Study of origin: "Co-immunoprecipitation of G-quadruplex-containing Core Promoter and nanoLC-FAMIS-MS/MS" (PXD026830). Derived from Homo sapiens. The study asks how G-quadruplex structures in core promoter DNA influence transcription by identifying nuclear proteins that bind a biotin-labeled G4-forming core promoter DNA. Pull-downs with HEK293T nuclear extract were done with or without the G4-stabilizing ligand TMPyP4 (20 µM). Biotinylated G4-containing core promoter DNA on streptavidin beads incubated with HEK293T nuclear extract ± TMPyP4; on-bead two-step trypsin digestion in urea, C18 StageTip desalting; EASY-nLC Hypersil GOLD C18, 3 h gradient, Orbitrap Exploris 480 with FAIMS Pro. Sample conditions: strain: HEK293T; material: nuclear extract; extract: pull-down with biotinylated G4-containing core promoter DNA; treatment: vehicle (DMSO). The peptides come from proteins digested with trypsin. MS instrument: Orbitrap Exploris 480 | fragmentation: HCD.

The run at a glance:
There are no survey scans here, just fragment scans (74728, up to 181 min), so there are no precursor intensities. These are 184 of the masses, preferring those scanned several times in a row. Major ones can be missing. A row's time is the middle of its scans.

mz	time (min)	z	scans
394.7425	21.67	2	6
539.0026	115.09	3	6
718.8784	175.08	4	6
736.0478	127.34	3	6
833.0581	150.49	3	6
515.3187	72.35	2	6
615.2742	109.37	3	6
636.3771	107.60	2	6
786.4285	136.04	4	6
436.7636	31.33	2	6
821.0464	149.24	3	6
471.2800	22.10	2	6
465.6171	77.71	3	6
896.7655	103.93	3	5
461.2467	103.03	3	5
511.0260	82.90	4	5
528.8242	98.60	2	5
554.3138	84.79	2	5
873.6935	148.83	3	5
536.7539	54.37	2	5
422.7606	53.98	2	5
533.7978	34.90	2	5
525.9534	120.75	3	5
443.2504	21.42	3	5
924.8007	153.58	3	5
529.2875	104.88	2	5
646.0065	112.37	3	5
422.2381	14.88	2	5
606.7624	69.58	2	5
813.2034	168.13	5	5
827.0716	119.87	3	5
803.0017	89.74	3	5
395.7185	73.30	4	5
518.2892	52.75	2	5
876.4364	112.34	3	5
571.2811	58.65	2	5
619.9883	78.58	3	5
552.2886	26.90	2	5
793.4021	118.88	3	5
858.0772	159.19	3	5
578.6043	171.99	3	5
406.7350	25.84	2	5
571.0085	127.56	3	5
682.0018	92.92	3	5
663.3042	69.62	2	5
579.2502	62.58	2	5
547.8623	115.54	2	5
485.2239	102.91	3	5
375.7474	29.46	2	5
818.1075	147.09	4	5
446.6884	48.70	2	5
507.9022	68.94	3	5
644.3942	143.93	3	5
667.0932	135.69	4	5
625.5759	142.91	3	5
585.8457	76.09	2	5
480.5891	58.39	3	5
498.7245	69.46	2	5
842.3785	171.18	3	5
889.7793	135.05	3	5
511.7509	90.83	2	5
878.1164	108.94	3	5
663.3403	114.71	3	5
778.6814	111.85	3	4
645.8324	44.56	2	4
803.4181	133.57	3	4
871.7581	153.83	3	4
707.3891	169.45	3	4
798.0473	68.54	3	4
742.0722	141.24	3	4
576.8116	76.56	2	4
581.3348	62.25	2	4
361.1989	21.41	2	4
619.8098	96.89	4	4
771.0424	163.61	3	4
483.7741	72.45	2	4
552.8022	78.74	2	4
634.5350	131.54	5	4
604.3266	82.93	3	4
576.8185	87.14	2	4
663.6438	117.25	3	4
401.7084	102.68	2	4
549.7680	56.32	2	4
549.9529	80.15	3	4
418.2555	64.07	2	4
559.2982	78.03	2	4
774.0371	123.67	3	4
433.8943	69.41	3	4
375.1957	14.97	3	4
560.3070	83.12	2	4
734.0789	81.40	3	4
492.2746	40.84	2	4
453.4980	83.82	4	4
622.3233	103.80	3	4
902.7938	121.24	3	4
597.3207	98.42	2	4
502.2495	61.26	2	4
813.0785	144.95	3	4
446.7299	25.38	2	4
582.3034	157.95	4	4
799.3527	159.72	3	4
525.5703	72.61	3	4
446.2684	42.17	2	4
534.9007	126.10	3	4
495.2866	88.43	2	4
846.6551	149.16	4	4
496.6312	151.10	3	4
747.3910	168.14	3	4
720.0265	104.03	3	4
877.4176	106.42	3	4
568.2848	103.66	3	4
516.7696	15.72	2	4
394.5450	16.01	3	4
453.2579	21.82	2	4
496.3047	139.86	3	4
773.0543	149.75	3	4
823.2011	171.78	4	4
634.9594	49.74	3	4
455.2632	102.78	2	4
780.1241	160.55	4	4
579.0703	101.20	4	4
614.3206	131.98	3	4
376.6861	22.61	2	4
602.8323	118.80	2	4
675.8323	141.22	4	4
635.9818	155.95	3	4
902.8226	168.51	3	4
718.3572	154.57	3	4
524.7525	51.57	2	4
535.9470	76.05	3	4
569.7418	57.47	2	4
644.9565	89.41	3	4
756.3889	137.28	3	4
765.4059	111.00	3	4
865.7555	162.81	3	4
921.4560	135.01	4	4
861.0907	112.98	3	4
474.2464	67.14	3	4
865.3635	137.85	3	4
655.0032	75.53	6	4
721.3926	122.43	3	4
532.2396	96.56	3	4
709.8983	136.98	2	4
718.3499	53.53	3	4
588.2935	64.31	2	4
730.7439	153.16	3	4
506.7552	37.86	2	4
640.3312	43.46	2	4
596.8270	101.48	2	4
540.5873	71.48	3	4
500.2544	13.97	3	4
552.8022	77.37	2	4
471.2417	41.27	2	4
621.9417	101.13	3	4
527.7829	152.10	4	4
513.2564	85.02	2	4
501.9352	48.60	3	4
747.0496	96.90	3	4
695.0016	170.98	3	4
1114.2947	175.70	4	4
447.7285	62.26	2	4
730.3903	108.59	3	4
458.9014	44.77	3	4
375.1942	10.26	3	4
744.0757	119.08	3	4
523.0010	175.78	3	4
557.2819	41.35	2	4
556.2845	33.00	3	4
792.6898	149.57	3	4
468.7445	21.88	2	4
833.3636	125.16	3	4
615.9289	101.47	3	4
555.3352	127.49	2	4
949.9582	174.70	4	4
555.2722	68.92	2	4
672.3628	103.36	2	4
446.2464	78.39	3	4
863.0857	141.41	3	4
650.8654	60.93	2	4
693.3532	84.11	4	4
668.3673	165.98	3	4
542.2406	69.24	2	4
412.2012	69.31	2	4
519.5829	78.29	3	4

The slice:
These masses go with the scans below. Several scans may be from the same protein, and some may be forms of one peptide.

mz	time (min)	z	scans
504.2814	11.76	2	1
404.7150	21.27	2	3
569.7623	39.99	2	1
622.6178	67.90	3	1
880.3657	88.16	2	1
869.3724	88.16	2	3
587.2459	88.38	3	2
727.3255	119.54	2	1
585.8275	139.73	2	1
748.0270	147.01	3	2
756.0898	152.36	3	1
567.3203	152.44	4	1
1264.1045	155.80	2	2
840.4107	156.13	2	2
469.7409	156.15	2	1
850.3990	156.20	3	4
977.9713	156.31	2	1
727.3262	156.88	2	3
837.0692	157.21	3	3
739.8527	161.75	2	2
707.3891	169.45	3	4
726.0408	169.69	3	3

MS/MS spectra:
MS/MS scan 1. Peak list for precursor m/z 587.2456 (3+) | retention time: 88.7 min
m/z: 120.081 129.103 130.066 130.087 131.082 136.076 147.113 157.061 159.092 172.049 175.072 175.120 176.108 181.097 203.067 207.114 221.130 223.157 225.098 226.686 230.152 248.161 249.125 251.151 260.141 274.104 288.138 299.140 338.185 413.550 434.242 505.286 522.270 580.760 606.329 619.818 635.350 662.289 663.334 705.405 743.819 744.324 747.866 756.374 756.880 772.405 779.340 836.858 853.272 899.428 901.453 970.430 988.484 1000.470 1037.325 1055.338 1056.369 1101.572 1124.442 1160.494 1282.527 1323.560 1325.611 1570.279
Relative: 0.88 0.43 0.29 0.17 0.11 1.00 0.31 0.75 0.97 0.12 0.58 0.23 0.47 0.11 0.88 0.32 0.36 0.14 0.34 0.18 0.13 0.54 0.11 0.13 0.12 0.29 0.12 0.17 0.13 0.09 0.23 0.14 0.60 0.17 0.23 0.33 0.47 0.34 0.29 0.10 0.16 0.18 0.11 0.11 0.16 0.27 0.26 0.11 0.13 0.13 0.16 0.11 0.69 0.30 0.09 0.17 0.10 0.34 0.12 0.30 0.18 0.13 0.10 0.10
What each peak is: {"147.11": "y1+", "248.16": "y2+", "434.24": "y3+", "505.29": "y4+", "606.33": "y5+", "705.41": "y6+", "899.43": "y8+", "1000.47": "y9+", "1160.49": "y10+", "580.76": "y10++", "1323.56": "y11+", "662.29": "y11++", "743.82": "y12++", "779.34": "y13++", "836.86": "y14++", "203.07": "b2+", "274.10": "b3+", "1055.34": "b9+", "129.10": "y1-H2O+", "130.09": "y1-NH3+", "230.15": "y2-H2O+", "1037.33": "b9-H2O+", "175.07": "a2+", "260.14": "WT-CO internal", "288.14": "WT internal", "136.08": "immonium Y", "159.09": "immonium W", "744.32": "y12++ M+1"}
Potential peptides:
#1 SDAYYC(+57.02)TGDVTAWTK with a sodium ion in place of a proton (+21.982 Da) (unlocalised) (highly likely, 90%)
From: Poly [ADP-ribose] polymerase 1 (PARP1, P09874)

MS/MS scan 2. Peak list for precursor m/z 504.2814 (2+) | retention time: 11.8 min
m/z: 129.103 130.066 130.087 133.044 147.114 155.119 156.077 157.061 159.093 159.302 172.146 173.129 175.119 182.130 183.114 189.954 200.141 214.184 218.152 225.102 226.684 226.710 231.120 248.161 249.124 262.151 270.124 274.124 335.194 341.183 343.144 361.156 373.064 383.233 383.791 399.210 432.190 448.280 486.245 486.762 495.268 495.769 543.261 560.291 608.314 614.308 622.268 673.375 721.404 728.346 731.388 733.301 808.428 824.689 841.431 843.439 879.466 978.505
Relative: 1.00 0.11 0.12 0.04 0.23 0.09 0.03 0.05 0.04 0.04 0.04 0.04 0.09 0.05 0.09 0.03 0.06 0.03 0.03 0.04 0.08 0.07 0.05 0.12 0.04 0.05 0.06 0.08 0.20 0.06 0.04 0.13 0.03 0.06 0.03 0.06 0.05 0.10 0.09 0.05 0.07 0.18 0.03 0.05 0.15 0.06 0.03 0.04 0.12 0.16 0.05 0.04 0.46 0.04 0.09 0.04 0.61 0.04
What each peak is: {"147.11": "y1+", "248.16": "y2+", "335.19": "y3+", "448.28": "y4+", "608.31": "y5+", "721.40": "y6+", "808.43": "y7+", "879.47": "y8+", "200.14": "b2+", "560.29": "b5+", "673.38": "b6+", "129.10": "y1-H2O+", "130.09": "y1-NH3+", "182.13": "b2-H2O+", "183.11": "b2-NH3+", "383.23": "b4-NH3+", "543.26": "b5-NH3+", "843.44": "b8-H2O+", "172.15": "a2+", "495.77": "precursor-NH3++", "274.12": "LC(+57.02) internal", "343.14": "SLC(+57.02)-H2O internal", "361.16": "SLC(+57.02) internal", "133.04": "immonium C(cam)"}
Potential peptides:
#1 KASLC(+57.02)ISTK (almost certain, 99%)
From: Poly [ADP-ribose] polymerase 1 (PARP1, P09874)

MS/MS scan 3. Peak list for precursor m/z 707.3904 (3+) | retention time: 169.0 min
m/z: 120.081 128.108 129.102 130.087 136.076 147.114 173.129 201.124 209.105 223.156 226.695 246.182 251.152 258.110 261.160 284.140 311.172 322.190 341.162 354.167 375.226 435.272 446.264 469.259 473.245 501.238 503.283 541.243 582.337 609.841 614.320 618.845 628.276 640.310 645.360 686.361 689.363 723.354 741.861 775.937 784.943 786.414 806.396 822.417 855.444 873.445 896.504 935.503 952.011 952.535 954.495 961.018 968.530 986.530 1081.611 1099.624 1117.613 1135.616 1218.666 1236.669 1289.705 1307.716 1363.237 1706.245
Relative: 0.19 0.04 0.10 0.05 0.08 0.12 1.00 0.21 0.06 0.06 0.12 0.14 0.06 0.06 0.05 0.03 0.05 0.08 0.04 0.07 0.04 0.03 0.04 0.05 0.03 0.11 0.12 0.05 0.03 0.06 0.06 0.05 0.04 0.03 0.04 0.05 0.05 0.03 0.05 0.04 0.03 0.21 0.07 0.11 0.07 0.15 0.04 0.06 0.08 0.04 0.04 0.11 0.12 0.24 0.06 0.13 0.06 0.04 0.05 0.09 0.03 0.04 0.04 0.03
What each peak is: none made
Potential peptides: not identified

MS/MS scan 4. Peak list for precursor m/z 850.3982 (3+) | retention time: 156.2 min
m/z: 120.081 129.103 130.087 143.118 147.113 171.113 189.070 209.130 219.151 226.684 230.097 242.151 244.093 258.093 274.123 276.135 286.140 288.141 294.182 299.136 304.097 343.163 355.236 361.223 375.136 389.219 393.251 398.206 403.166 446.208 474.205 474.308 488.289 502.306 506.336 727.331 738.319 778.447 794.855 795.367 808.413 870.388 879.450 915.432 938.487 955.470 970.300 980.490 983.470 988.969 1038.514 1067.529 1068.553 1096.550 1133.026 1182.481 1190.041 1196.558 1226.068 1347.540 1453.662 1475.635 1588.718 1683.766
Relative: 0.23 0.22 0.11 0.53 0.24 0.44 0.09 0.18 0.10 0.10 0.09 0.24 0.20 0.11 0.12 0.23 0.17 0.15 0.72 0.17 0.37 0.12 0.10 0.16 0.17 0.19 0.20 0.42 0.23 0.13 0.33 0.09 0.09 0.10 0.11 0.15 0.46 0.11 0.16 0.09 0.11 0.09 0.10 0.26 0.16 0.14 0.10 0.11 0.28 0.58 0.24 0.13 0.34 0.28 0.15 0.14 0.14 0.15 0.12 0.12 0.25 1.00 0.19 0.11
What each peak is: none made
Potential peptides: unidentified

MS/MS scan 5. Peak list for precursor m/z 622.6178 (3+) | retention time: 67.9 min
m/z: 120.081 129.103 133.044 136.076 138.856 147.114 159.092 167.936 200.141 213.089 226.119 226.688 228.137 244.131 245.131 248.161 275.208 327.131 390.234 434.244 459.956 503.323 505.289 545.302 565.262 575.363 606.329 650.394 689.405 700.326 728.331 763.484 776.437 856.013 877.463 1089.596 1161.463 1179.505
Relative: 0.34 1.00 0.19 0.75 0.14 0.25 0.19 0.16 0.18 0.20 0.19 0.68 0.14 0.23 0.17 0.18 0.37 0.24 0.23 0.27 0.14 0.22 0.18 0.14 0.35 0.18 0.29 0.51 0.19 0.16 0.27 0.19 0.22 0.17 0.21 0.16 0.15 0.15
Relative to scan 1, the neutral mass is about 106.12 Da heavier. Shared peaks include that scan's y1+, y2+, y3+ and y5+. Shifted by that mass: that scan's b9+ to 1161.46 (b10+ here).
What each peak is: {"147.11": "y1+", "248.16": "y2+", "434.24": "y3+", "606.33": "y5+", "565.26": "b5+", "728.33": "b6+", "1161.46": "b10+", "129.10": "y1-H2O+", "133.04": "immonium C(cam)", "136.08": "immonium Y", "159.09": "immonium W"}
Potential peptides:
#1 KSDAYYC(+57.02)TGDVTAWTK (highly likely, 90%)
From: Poly [ADP-ribose] polymerase 1 (PARP1, P09874)

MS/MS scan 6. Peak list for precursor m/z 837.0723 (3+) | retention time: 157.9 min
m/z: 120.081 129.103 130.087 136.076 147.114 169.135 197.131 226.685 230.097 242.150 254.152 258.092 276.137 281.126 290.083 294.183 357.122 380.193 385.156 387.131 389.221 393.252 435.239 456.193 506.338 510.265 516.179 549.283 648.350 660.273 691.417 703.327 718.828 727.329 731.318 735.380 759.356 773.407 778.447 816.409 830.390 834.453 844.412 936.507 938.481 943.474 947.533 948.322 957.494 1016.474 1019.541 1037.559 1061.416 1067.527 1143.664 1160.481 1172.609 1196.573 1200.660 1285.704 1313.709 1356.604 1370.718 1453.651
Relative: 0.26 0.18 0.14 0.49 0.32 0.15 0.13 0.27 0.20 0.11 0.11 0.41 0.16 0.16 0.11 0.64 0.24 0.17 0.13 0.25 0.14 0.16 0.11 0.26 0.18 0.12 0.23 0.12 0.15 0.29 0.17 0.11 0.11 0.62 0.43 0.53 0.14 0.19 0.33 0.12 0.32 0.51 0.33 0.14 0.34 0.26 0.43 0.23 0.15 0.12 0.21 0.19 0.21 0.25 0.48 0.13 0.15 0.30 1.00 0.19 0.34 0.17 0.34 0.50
What each peak is: {"147.11": "y1+", "294.18": "y2+", "393.25": "y3+", "197.13": "y3++", "506.34": "y4+", "691.42": "y6+", "778.45": "y7+", "938.48": "y8+", "1067.53": "y9+", "1196.57": "y10+", "1356.60": "y11+", "1453.65": "y12+", "727.33": "y12++", "456.19": "b5+", "759.36": "b8+", "830.39": "b9+", "943.47": "b10+", "129.10": "y1-H2O+", "130.09": "y1-NH3+", "242.15": "GAL internal", "276.14": "FGA internal", "357.12": "AD(-18.01)GM internal", "385.16": "D(-18.01)GMV internal", "389.22": "FGAL internal", "516.18": "PC(+57.02)EE internal", "120.08": "immonium F"}
Potential peptides:
#1 VAD(-18.01)GMVFGALLPC(+57.02)EEC(+57.02)SGQLVFK (more likely than not, 80%)
From: Poly [ADP-ribose] polymerase 1 (PARP1, P09874), if the peptide is right

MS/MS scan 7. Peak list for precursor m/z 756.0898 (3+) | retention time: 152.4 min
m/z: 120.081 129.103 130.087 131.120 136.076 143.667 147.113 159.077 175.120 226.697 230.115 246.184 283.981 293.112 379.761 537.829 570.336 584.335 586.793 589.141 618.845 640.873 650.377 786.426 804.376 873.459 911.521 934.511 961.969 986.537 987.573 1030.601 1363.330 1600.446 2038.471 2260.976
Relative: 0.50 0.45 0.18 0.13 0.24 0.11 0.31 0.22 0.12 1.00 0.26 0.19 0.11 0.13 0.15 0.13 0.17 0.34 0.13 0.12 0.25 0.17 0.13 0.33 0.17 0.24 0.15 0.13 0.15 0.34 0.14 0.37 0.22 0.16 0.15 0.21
What each peak is: {"147.11": "y1+", "246.18": "y2+", "786.43": "y7+", "873.46": "y8+", "986.54": "y9+", "618.85": "y11++", "1030.60": "b9+", "584.34": "b10++", "640.87": "b11++", "129.10": "y1-H2O+", "130.09": "y1-NH3+", "120.08": "immonium F"}
Potential peptides:
#1 KSLQELFLAHILSPWGAEVK (highly likely, 90%)
From: Poly [ADP-ribose] polymerase 1 (PARP1, P09874)

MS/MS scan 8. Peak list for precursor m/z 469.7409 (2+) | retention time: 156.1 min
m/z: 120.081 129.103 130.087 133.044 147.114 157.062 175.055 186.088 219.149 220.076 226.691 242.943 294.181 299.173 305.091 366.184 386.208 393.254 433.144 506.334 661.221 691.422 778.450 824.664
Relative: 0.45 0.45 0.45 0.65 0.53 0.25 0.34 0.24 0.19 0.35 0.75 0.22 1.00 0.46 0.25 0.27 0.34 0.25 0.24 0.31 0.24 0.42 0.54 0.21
What each peak is: {"147.11": "y1+", "294.18": "y2+", "393.25": "y3+", "506.33": "y4+", "691.42": "y6+", "778.45": "y7+", "305.09": "b3+", "433.14": "b4+", "129.10": "y1-H2O+", "130.09": "y1-NH3+", "133.04": "a1+", "220.08": "a2+", "186.09": "GQ internal", "299.17": "GQL internal", "120.08": "immonium F"}
Potential peptides:
#1 C(+57.02)SGQLVFK (almost certain, 99%)
From: Poly [ADP-ribose] polymerase 1 (PARP1, P09874)

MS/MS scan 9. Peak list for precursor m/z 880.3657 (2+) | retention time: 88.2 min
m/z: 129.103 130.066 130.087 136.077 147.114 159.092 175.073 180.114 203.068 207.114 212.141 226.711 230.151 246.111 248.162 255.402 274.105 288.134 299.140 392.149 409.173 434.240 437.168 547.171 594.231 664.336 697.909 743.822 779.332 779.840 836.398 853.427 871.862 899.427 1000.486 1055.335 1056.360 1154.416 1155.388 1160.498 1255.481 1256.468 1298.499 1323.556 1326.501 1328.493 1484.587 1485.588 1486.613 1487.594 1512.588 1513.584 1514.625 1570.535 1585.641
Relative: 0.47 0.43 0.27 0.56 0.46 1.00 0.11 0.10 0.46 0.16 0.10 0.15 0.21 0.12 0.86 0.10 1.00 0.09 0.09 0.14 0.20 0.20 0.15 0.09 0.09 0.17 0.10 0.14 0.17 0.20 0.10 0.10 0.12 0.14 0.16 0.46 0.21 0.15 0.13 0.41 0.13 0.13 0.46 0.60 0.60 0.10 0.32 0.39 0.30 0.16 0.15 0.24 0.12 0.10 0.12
The same neutral mass as scan 1, in a different charge state. Recurring here: scan 1's y2+, y3+, y8+, y9+, y10+, y11+, y12++ and y13++.
What each peak is: {"147.11": "y1+", "248.16": "y2+", "434.24": "y3+", "899.43": "y8+", "1000.49": "y9+", "1160.50": "y10+", "1323.56": "y11+", "1486.61": "y12+", "743.82": "y12++", "779.33": "y13++", "203.07": "b2+", "274.11": "b3+", "437.17": "b4+", "1055.34": "b9+", "1154.42": "b10+", "1326.50": "b12+", "1512.59": "b13+", "129.10": "y1-H2O+", "130.09": "y1-NH3+", "230.15": "y2-H2O+", "175.07": "a2+", "246.11": "a3+", "409.17": "a4+", "1298.50": "a12+", "1484.59": "a13+", "871.86": "precursor-NH3++", "288.13": "WT internal", "136.08": "immonium Y", "159.09": "immonium W", "779.84": "y13++ M+1", "1485.59": "a13+ M+1", "1513.58": "b13+ M+1"}
Potential peptides:
#1 SDAYYC(+57.02)TGDVTAWTK, carrying a sodium ion in place of a proton (+21.982 Da) at an undetermined site (highly likely, 90%)
From: Poly [ADP-ribose] polymerase 1 (PARP1, P09874)

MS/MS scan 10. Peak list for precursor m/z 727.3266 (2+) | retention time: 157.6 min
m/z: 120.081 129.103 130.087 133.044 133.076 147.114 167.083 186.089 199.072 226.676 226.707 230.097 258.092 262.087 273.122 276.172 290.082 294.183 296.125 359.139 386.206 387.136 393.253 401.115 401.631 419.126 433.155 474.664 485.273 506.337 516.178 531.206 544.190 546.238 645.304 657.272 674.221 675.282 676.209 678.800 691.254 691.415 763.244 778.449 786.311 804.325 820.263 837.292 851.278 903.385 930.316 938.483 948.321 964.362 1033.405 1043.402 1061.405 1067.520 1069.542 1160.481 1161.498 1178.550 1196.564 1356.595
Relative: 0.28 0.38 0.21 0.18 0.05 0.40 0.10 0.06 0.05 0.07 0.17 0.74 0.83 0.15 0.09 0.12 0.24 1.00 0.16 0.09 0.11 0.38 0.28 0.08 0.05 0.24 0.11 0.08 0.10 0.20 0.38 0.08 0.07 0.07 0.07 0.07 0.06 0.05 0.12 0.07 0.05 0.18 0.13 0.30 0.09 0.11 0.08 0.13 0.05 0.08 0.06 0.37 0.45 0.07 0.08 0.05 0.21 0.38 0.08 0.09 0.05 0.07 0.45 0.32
Relative to scan 8, this peptide measures about 515.17 Da heavier. The peaks in common include that scan's y1+, y2+, y3+, y4+, y6+ and y7+. Moved by the same mass: scan 8's b3+ to 820.26 (b7+ here), b4+ to 948.32 (b8+ here).
What each peak is: {"147.11": "y1+", "294.18": "y2+", "393.25": "y3+", "506.34": "y4+", "691.42": "y6+", "778.45": "y7+", "938.48": "y8+", "1067.52": "y9+", "1196.56": "y10+", "1356.60": "y11+", "678.80": "y11++", "258.09": "b2+", "387.14": "b3+", "516.18": "b4+", "676.21": "b5+", "763.24": "b6+", "820.26": "b7+", "948.32": "b8+", "1061.41": "b9+", "1160.48": "b10+", "129.10": "y1-H2O+", "130.09": "y1-NH3+", "276.17": "y2-H2O+", "1178.55": "y10-H2O+", "930.32": "b8-H2O+", "1043.40": "b9-H2O+", "230.10": "a2+", "359.14": "a3+", "1033.41": "a9+", "186.09": "GQ internal", "262.09": "C(+57.02)E-CO internal", "273.12": "SGQ internal", "290.08": "C(+57.02)E internal", "386.21": "SGQL internal", "401.12": "C(+57.02)EE-H2O internal", "419.13": "C(+57.02)EE internal", "433.16": "C(+57.02)SGQ internal", "120.08": "immonium F", "133.04": "immonium C(cam)"}
Potential peptides:
#1 PC(+57.02)EEC(+57.02)SGQLVFK (almost certain, 99%)
From: Poly [ADP-ribose] polymerase 1 (PARP1, P09874)

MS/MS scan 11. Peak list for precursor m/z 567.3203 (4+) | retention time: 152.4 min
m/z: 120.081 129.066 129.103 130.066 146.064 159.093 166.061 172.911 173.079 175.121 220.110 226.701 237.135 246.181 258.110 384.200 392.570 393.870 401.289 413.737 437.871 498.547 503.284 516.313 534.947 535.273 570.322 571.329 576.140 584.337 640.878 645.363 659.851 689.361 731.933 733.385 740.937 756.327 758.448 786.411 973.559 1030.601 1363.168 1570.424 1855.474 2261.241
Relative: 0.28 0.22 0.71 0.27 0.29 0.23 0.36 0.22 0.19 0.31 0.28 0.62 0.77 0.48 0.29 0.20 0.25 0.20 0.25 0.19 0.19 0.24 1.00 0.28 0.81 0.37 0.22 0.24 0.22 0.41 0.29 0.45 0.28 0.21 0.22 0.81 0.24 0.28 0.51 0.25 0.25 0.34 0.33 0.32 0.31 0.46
The same neutral mass as scan 7, in a different charge state and at about the same time. Recurring here: that scan's b9+, b10++, b11++, y2+ and y7+.
What each peak is: {"246.18": "y2+", "503.28": "y5+", "689.36": "y6+", "786.41": "y7+", "1030.60": "b9+", "584.34": "b10++", "640.88": "b11++", "740.94": "b13++", "129.10": "y1-H2O+", "645.36": "y12-H2O++", "731.93": "b13-H2O++", "258.11": "GAE internal", "120.08": "immonium F", "159.09": "immonium W"}
Potential peptides:
#1 KSLQELFLAHILSPWGAEVK (highly likely, 90%)
From: Poly [ADP-ribose] polymerase 1 (PARP1, P09874)

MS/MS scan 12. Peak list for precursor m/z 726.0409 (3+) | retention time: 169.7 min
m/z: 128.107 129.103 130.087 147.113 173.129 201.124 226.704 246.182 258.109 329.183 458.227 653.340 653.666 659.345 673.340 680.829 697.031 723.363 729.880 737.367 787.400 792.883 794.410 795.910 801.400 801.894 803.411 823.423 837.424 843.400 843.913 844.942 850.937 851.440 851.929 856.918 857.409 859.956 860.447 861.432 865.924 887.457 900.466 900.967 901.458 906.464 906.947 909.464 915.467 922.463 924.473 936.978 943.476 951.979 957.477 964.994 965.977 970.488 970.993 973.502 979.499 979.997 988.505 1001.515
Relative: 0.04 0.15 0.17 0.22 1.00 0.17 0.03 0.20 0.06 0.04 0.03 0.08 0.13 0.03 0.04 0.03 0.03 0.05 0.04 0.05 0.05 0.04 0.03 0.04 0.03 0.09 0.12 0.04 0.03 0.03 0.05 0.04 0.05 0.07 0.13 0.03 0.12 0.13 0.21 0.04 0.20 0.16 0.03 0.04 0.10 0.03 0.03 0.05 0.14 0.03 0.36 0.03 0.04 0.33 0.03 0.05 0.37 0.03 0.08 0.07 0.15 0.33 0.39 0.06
What each peak is: none made
Potential peptides: unknown

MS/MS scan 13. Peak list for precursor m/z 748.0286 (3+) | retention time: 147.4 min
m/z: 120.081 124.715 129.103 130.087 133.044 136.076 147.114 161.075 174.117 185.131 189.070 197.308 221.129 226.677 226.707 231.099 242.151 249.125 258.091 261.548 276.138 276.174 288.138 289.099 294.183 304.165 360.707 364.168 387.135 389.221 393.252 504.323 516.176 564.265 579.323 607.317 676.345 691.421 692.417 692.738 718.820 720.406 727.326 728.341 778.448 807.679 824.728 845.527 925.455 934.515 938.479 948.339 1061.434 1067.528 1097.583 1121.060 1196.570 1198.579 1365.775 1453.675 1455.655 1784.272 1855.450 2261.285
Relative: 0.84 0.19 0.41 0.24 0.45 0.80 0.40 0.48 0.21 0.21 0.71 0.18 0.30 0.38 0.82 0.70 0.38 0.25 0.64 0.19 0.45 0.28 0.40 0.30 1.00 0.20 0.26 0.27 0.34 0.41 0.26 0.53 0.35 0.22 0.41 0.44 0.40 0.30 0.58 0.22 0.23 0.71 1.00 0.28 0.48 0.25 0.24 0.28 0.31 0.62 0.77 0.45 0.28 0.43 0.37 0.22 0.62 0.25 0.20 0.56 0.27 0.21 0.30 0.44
Against scan 10, this peptide measures about 788.43 Da heavier. The peaks in common include scan 10's y1+, y2+, y3+, y6+, y7+, y8+, y9+ and y10+.
What each peak is: {"147.11": "y1+", "294.18": "y2+", "393.25": "y3+", "691.42": "y6+", "778.45": "y7+", "938.48": "y8+", "1067.53": "y9+", "1196.57": "y10+", "1453.68": "y12+", "727.33": "y12++", "189.07": "b2+", "288.14": "b3+", "676.35": "b7+", "129.10": "y1-H2O+", "130.09": "y1-NH3+", "276.17": "y2-H2O+", "718.82": "y12-NH3++", "161.08": "a2+", "242.15": "GAL internal", "276.14": "FGA internal", "304.17": "VFG internal", "387.14": "PC(+57.02)E internal", "389.22": "FGAL internal", "516.18": "PC(+57.02)EE internal", "120.08": "immonium F", "133.04": "immonium C(cam)"}
Potential peptides:
#1 GMVFGALLPC(+57.02)EEC(+57.02)SGQLVFK (almost certain, 99%)
From: Poly [ADP-ribose] polymerase 1 (PARP1, P09874)

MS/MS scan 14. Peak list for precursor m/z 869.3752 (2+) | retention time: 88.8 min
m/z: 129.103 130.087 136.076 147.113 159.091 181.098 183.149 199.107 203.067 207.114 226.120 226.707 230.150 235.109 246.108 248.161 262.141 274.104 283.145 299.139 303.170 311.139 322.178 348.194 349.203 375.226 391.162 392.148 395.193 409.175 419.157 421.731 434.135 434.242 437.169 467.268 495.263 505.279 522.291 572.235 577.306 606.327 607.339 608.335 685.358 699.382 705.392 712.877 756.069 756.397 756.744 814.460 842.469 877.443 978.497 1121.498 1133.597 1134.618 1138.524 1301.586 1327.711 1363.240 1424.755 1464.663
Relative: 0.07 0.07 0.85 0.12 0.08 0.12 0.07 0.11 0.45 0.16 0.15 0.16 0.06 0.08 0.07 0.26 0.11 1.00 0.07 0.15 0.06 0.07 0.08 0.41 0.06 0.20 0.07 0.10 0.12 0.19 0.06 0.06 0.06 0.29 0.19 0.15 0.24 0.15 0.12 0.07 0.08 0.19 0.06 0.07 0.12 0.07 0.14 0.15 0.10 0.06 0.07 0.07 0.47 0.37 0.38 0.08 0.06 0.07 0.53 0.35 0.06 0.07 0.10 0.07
Relative to scan 1, the neutral mass is about 21.98 Da lighter. The peaks in common include that scan's b2+, b3+, y1+, y2+, y3+, y4+, y5+ and y6+. Moved by the same mass: scan 1's y8+ to 877.44, y9+ to 978.50, y10+ to 1138.52, y11+ to 1301.59.
What each peak is: {"147.11": "y1+", "248.16": "y2+", "434.24": "y3+", "505.28": "y4+", "606.33": "y5+", "705.39": "y6+", "877.44": "y8+", "978.50": "y9+", "1138.52": "y10+", "1301.59": "y11+", "1464.66": "y12+", "203.07": "b2+", "274.10": "b3+", "437.17": "b4+", "129.10": "y1-H2O+", "130.09": "y1-NH3+", "230.15": "y2-H2O+", "1121.50": "y10-NH3+", "419.16": "b4-H2O+", "246.11": "a3+", "409.18": "a4+", "207.11": "AY-CO internal", "235.11": "AY internal", "434.14": "C(+57.02)TGD internal", "136.08": "immonium Y", "159.09": "immonium W"}
Potential peptides:
#1 SDAYYC(+57.02)TGDVTAWTK (almost certain, 99%)
From: Poly [ADP-ribose] polymerase 1 (PARP1, P09874)

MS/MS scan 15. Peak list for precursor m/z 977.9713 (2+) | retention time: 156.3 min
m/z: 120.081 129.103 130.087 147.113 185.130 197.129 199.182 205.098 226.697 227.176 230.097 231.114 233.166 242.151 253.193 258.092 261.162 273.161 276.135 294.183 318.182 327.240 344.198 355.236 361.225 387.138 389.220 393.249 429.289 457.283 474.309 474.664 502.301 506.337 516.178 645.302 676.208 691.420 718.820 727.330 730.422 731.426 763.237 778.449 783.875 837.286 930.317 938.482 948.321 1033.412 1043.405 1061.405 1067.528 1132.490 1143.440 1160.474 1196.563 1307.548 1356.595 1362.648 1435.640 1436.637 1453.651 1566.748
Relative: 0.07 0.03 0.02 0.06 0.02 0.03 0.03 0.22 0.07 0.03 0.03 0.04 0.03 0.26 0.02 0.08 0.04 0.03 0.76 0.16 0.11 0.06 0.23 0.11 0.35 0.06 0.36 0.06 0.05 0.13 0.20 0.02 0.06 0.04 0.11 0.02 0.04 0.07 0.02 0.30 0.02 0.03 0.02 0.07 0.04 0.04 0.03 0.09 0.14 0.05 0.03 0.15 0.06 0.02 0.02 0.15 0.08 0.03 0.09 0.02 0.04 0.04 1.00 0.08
Against scan 13, the neutral mass is about 287.14 Da lighter. Shared peaks include that scan's y3+, y6+, y7+, y8+, y9+, y10+, y12+ and y12++. Shifted by that mass: that scan's b7+ to 389.22 (b4+ here).
What each peak is: {"147.11": "y1+", "294.18": "y2+", "393.25": "y3+", "506.34": "y4+", "691.42": "y6+", "778.45": "y7+", "938.48": "y8+", "1067.53": "y9+", "1196.56": "y10+", "1356.60": "y11+", "1453.65": "y12+", "727.33": "y12++", "1566.75": "y13+", "783.88": "y13++", "205.10": "b2+", "276.14": "b3+", "389.22": "b4+", "502.30": "b5+", "129.10": "y1-H2O+", "130.09": "y1-NH3+", "1435.64": "y12-H2O+", "1436.64": "y12-NH3+", "718.82": "y12-NH3++", "361.23": "a4+", "474.31": "a5+", "185.13": "AL internal", "199.18": "LL-CO internal", "227.18": "LL internal", "230.10": "PC(+57.02)-CO internal", "242.15": "QL internal", "258.09": "PC(+57.02) internal", "355.24": "GALL internal", "387.14": "PC(+57.02)E internal", "516.18": "PC(+57.02)EE internal", "676.21": "PC(+57.02)EEC(+57.02) internal", "763.24": "PC(+57.02)EEC(+57.02)S internal", "120.08": "immonium F"}
Potential peptides:
#1 FGALLPC(+57.02)EEC(+57.02)SGQLVFK (almost certain, 99%)
From: Poly [ADP-ribose] polymerase 1 (PARP1, P09874)

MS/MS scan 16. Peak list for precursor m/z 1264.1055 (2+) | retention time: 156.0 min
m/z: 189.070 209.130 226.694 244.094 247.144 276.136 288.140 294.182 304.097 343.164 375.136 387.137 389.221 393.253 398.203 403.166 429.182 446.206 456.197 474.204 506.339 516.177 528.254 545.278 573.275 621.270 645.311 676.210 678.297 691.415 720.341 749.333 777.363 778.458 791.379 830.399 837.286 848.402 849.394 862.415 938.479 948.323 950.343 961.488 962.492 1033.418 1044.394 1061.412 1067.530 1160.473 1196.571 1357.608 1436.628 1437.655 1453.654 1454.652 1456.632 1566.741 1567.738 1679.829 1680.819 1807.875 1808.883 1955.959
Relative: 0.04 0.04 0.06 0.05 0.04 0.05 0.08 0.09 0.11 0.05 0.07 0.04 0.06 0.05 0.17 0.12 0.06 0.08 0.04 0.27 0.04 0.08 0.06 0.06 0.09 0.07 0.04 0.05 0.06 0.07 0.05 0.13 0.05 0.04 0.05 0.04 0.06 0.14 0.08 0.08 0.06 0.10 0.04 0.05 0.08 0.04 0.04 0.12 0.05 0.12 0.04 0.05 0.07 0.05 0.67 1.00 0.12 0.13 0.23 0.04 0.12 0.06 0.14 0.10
Compared with scan 13, this peptide measures about 285.13 Da heavier. Shared peaks include scan 13's y2+, y3+, y6+, y7+, y8+, y9+, y10+ and y12+. Shifted by that mass: scan 13's b2+ to 474.20 (b5+ here), b3+ to 573.28 (b6+ here), b7+ to 961.49 (b10+ here).
What each peak is: {"294.18": "y2+", "393.25": "y3+", "506.34": "y4+", "691.42": "y6+", "778.46": "y7+", "938.48": "y8+", "1067.53": "y9+", "1196.57": "y10+", "1453.65": "y12+", "1566.74": "y13+", "1679.83": "y14+", "1807.88": "y16+", "343.16": "b4+", "474.20": "b5+", "573.28": "b6+", "720.34": "b7+", "777.36": "b8+", "848.40": "b9+", "961.49": "b10+", "1436.63": "y12-NH3+", "456.20": "b5-H2O+", "830.40": "b9-H2O+", "545.28": "a6+", "244.09": "ADG internal", "276.14": "FGA internal", "288.14": "GMV internal", "304.10": "DGM internal", "375.14": "ADGM internal", "387.14": "PC(+57.02)E internal", "389.22": "FGAL internal", "403.17": "DGMV internal", "516.18": "PC(+57.02)EE internal", "676.21": "PC(+57.02)EEC(+57.02) internal", "1454.65": "y12+ M+1", "1567.74": "y13+ M+1"}
Potential peptides:
#1 VADGMVFGALLPC(+57.02)EEC(+57.02)SGQLVFK (almost certain, 99%)
From: Poly [ADP-ribose] polymerase 1 (PARP1, P09874)

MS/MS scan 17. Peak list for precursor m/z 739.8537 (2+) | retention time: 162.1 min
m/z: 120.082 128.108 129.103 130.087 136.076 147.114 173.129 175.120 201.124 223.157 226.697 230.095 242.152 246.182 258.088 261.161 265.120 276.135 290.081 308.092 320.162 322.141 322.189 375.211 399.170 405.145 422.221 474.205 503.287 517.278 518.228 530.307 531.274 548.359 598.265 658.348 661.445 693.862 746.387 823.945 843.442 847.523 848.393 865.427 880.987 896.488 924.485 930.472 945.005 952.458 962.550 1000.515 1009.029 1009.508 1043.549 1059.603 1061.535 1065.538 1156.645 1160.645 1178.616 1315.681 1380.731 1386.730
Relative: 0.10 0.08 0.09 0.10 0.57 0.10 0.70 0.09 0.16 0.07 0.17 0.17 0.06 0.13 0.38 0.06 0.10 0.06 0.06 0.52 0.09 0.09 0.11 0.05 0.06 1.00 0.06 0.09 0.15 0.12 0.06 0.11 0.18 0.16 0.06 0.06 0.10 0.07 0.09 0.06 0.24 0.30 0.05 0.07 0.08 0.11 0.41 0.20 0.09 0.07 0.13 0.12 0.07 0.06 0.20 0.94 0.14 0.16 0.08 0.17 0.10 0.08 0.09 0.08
Compared with scan 16, the neutral mass is about 1048.50 Da lighter. Shared peaks include that scan's b5+ and b9+. Moved by the same mass: scan 16's y12+ to 405.15 (y3+ here), y13+ to 518.23 (y4+ here).
What each peak is: {"308.09": "y2+", "405.15": "y3+", "518.23": "y4+", "474.21": "b5+", "848.39": "b9+", "290.08": "y2-H2O+", "120.08": "immonium F"}
Potential peptides:
#1 VADGMVFGALLPC(+57.02)E (highly likely, 85%)
From: Poly [ADP-ribose] polymerase 1 (PARP1, P09874)

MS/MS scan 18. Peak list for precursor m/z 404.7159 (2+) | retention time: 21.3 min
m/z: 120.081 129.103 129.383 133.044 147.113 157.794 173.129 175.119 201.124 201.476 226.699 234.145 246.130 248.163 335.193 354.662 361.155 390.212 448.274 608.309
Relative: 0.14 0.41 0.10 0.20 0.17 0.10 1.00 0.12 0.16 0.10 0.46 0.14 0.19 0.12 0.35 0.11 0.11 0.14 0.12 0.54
Relative to scan 2, this peptide measures about 199.13 Da lighter. Shared peaks include scan 2's y1+, y2+, y3+, y4+ and y5+. Moved by the same mass: that scan's b5+ to 361.16 (b3+ here).
What each peak is: {"147.11": "y1+", "248.16": "y2+", "335.19": "y3+", "448.27": "y4+", "608.31": "y5+", "201.12": "b2+", "361.16": "b3+", "129.10": "y1-H2O+", "173.13": "a2+", "133.04": "immonium C(cam)"}
Potential peptides:
#1 SLC(+57.02)ISTK (almost certain, 99%)
From: Poly [ADP-ribose] polymerase 1 (PARP1, P09874)

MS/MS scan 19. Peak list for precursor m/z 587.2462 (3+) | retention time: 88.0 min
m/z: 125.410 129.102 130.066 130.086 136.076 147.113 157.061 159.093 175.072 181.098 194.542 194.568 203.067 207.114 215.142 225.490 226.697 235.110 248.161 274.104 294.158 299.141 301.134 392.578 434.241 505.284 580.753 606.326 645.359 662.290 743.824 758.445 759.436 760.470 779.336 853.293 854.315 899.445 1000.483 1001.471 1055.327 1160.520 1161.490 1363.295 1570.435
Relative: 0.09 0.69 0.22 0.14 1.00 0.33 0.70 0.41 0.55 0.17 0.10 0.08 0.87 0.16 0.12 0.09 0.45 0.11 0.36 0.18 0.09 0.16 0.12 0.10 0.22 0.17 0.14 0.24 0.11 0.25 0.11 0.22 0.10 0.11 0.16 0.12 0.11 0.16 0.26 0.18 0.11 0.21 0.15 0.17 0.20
Same neutral mass as scan 9, at another charge and at about the same time. The peaks in common include that scan's b9+, y1+, y2+, y3+, y9+, y10+, y12++ and y13++.
What each peak is: {"147.11": "y1+", "248.16": "y2+", "434.24": "y3+", "505.28": "y4+", "606.33": "y5+", "1000.48": "y9+", "1160.52": "y10+", "580.75": "y10++", "662.29": "y11++", "743.82": "y12++", "779.34": "y13++", "203.07": "b2+", "274.10": "b3+", "1055.33": "b9+", "129.10": "y1-H2O+", "130.09": "y1-NH3+", "175.07": "a2+", "207.11": "AY-CO internal", "235.11": "AY internal", "136.08": "immonium Y", "159.09": "immonium W"}
Potential peptides:
#1 SDAYYC(+57.02)TGDVTAWTK, carrying a sodium ion in place of a proton (+21.982 Da) at an undetermined site (highly likely, 90%)
From: Poly [ADP-ribose] polymerase 1 (PARP1, P09874)

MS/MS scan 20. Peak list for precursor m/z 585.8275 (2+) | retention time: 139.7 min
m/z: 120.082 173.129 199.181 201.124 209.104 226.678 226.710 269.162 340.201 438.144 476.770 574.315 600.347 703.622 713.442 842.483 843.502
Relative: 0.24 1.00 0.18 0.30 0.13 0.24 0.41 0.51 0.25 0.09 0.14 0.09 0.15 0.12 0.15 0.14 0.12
What each peak is: {"269.16": "y2+", "340.20": "y3+", "600.35": "y5+", "713.44": "y6+", "842.48": "y7+", "201.12": "b2+", "476.77": "y8-H2O++", "173.13": "a2+", "209.10": "AH internal", "120.08": "immonium F"}
Potential peptides:
#1 SLQELFLAHI (almost certain, 99%)
From: Poly [ADP-ribose] polymerase 1 (PARP1, P09874)

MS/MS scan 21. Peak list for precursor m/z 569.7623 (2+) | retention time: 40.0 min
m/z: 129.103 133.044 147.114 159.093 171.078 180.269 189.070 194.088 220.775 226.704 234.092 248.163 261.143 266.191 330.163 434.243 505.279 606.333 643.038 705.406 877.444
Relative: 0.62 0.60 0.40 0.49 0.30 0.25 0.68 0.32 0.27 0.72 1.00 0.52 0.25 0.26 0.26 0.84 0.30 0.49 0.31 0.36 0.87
Relative to scan 14, this peptide measures about 599.23 Da lighter. The peaks in common include that scan's y1+, y2+, y3+, y4+, y5+, y6+ and y8+.
What each peak is: {"147.11": "y1+", "248.16": "y2+", "434.24": "y3+", "505.28": "y4+", "606.33": "y5+", "705.41": "y6+", "877.44": "y8+", "129.10": "y1-H2O+", "133.04": "a1+", "234.09": "a2+", "159.09": "immonium W"}
Potential peptides:
#1 C(+57.02)TGDVTAWTK (almost certain, 99%)
From: Poly [ADP-ribose] polymerase 1 (PARP1, P09874)

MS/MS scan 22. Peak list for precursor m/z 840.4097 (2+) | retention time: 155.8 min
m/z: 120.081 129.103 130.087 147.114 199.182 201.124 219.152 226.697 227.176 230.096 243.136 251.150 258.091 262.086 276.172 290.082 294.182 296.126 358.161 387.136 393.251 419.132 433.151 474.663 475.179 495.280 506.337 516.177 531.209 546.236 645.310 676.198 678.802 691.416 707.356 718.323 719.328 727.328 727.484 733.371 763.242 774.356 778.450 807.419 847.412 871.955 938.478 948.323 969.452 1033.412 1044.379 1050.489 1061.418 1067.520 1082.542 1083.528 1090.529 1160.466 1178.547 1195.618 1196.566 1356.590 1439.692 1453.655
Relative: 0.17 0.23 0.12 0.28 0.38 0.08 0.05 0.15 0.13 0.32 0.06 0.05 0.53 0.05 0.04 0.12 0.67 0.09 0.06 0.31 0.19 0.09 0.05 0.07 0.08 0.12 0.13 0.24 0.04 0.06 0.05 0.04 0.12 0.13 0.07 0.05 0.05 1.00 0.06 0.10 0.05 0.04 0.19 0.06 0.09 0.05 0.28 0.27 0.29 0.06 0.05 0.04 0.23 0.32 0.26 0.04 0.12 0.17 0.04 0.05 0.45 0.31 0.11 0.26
Compared with scan 10, this peptide measures about 226.17 Da heavier. Recurring here: scan 10's y4+, y6+, y7+, y8+, y9+, y10+, y11+ and y11++.
What each peak is: {"147.11": "y1+", "294.18": "y2+", "393.25": "y3+", "506.34": "y4+", "691.42": "y6+", "778.45": "y7+", "938.48": "y8+", "1067.52": "y9+", "1196.57": "y10+", "1356.59": "y11+", "678.80": "y11++", "1453.66": "y12+", "727.33": "y12++", "227.18": "b2+", "129.10": "y1-H2O+", "130.09": "y1-NH3+", "276.17": "y2-H2O+", "1050.49": "y9-NH3+", "1178.55": "y10-H2O+", "718.32": "y12-H2O++", "199.18": "a2+", "230.10": "PC(+57.02)-CO internal", "258.09": "PC(+57.02) internal", "262.09": "C(+57.02)E-CO internal", "290.08": "C(+57.02)E internal", "387.14": "PC(+57.02)E internal", "433.15": "C(+57.02)SGQ internal", "516.18": "PC(+57.02)EE internal", "763.24": "PC(+57.02)EEC(+57.02)S internal", "120.08": "immonium F"}
Potential peptides:
#1 LLPC(+57.02)EEC(+57.02)SGQLVFK (almost certain, 99%)
From: Poly [ADP-ribose] polymerase 1 (PARP1, P09874)

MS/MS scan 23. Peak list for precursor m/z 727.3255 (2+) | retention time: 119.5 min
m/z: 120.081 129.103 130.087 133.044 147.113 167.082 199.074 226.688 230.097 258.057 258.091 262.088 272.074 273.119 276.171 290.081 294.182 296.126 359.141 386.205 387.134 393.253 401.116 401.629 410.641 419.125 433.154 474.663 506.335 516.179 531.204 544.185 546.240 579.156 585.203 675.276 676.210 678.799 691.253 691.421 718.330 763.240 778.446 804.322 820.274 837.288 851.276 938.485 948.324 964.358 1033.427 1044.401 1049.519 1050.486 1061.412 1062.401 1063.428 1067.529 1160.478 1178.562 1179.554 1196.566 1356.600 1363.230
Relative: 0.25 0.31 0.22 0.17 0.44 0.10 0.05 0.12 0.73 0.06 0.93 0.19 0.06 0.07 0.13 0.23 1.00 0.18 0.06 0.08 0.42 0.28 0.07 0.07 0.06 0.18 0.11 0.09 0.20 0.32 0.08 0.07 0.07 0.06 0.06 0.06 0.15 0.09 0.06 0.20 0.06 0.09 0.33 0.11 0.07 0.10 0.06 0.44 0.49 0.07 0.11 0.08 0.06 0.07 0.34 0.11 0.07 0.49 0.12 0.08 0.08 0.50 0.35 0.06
Same precursor as scan 10, but 38 min earlier. Shared peaks include that scan's y4+, y6+, y7+, y8+, y9+, y10+, y11+ and y11++.
What each peak is: {"147.11": "y1+", "294.18": "y2+", "393.25": "y3+", "506.34": "y4+", "691.42": "y6+", "778.45": "y7+", "938.49": "y8+", "1067.53": "y9+", "1196.57": "y10+", "1356.60": "y11+", "678.80": "y11++", "258.09": "b2+", "387.13": "b3+", "516.18": "b4+", "676.21": "b5+", "763.24": "b6+", "820.27": "b7+", "948.32": "b8+", "1061.41": "b9+", "1160.48": "b10+", "129.10": "y1-H2O+", "130.09": "y1-NH3+", "276.17": "y2-H2O+", "1049.52": "y9-H2O+", "1050.49": "y9-NH3+", "1178.56": "y10-H2O+", "1179.55": "y10-NH3+", "230.10": "a2+", "359.14": "a3+", "718.33": "precursor-H2O++", "262.09": "C(+57.02)E-CO internal", "272.07": "C(+57.02)E-H2O internal", "273.12": "SGQ internal", "290.08": "C(+57.02)E internal", "386.21": "SGQL internal", "401.12": "C(+57.02)EE-H2O internal", "419.13": "C(+57.02)EE internal", "433.15": "C(+57.02)SGQ internal", "579.16": "C(+57.02)EEC(+57.02) internal", "120.08": "immonium F", "133.04": "immonium C(cam)"}
Potential peptides:
#1 PC(+57.02)EEC(+57.02)SGQLVFK (almost certain, 99%)
From: Poly [ADP-ribose] polymerase 1 (PARP1, P09874)

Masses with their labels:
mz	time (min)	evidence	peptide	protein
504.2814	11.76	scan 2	KASLC(+57.02)ISTK	PARP1
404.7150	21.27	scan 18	SLC(+57.02)ISTK	PARP1
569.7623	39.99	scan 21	C(+57.02)TGDVTAWTK	PARP1
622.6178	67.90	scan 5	KSDAYYC(+57.02)TGDVTAWTK	PARP1
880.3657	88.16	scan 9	SDAYYC(+57.02)TGDVTAWTK + a sodium ion in place of a proton (+21.982 Da) (site open)	PARP1
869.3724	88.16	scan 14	SDAYYC(+57.02)TGDVTAWTK	PARP1
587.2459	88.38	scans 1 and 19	SDAYYC(+57.02)TGDVTAWTK and a sodium ion in place of a proton (+21.982 Da), position not fixed by the fragments	PARP1
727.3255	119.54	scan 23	PC(+57.02)EEC(+57.02)SGQLVFK	PARP1
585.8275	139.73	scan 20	SLQELFLAHI	PARP1
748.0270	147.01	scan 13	GMVFGALLPC(+57.02)EEC(+57.02)SGQLVFK	PARP1
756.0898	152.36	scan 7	KSLQELFLAHILSPWGAEVK	PARP1
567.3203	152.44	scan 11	KSLQELFLAHILSPWGAEVK	PARP1
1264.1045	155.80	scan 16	VADGMVFGALLPC(+57.02)EEC(+57.02)SGQLVFK	PARP1
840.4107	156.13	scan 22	LLPC(+57.02)EEC(+57.02)SGQLVFK	PARP1
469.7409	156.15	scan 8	C(+57.02)SGQLVFK	PARP1
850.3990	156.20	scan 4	unknown	-
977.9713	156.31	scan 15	FGALLPC(+57.02)EEC(+57.02)SGQLVFK	PARP1
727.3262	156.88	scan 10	PC(+57.02)EEC(+57.02)SGQLVFK	PARP1
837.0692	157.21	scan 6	VAD(-18.01)GMVFGALLPC(+57.02)EEC(+57.02)SGQLVFK (uncertain)	PARP1, if the peptide is right
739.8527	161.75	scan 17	VADGMVFGALLPC(+57.02)E	PARP1
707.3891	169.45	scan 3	unknown	-
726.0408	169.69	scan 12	unknown	-

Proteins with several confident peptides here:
- Scans 1, 2, 5, 7, 8, 9, 10, 11, 13, 14, 15, 16, 17, 18, 19, 20, 21, 22 and 23: 14 peptides of Poly [ADP-ribose] polymerase 1 (PARP1, P09874). These scans cover residues 283-320, 425-433 and 467-486 of its 1014 residues. Scan 6 may belong here too.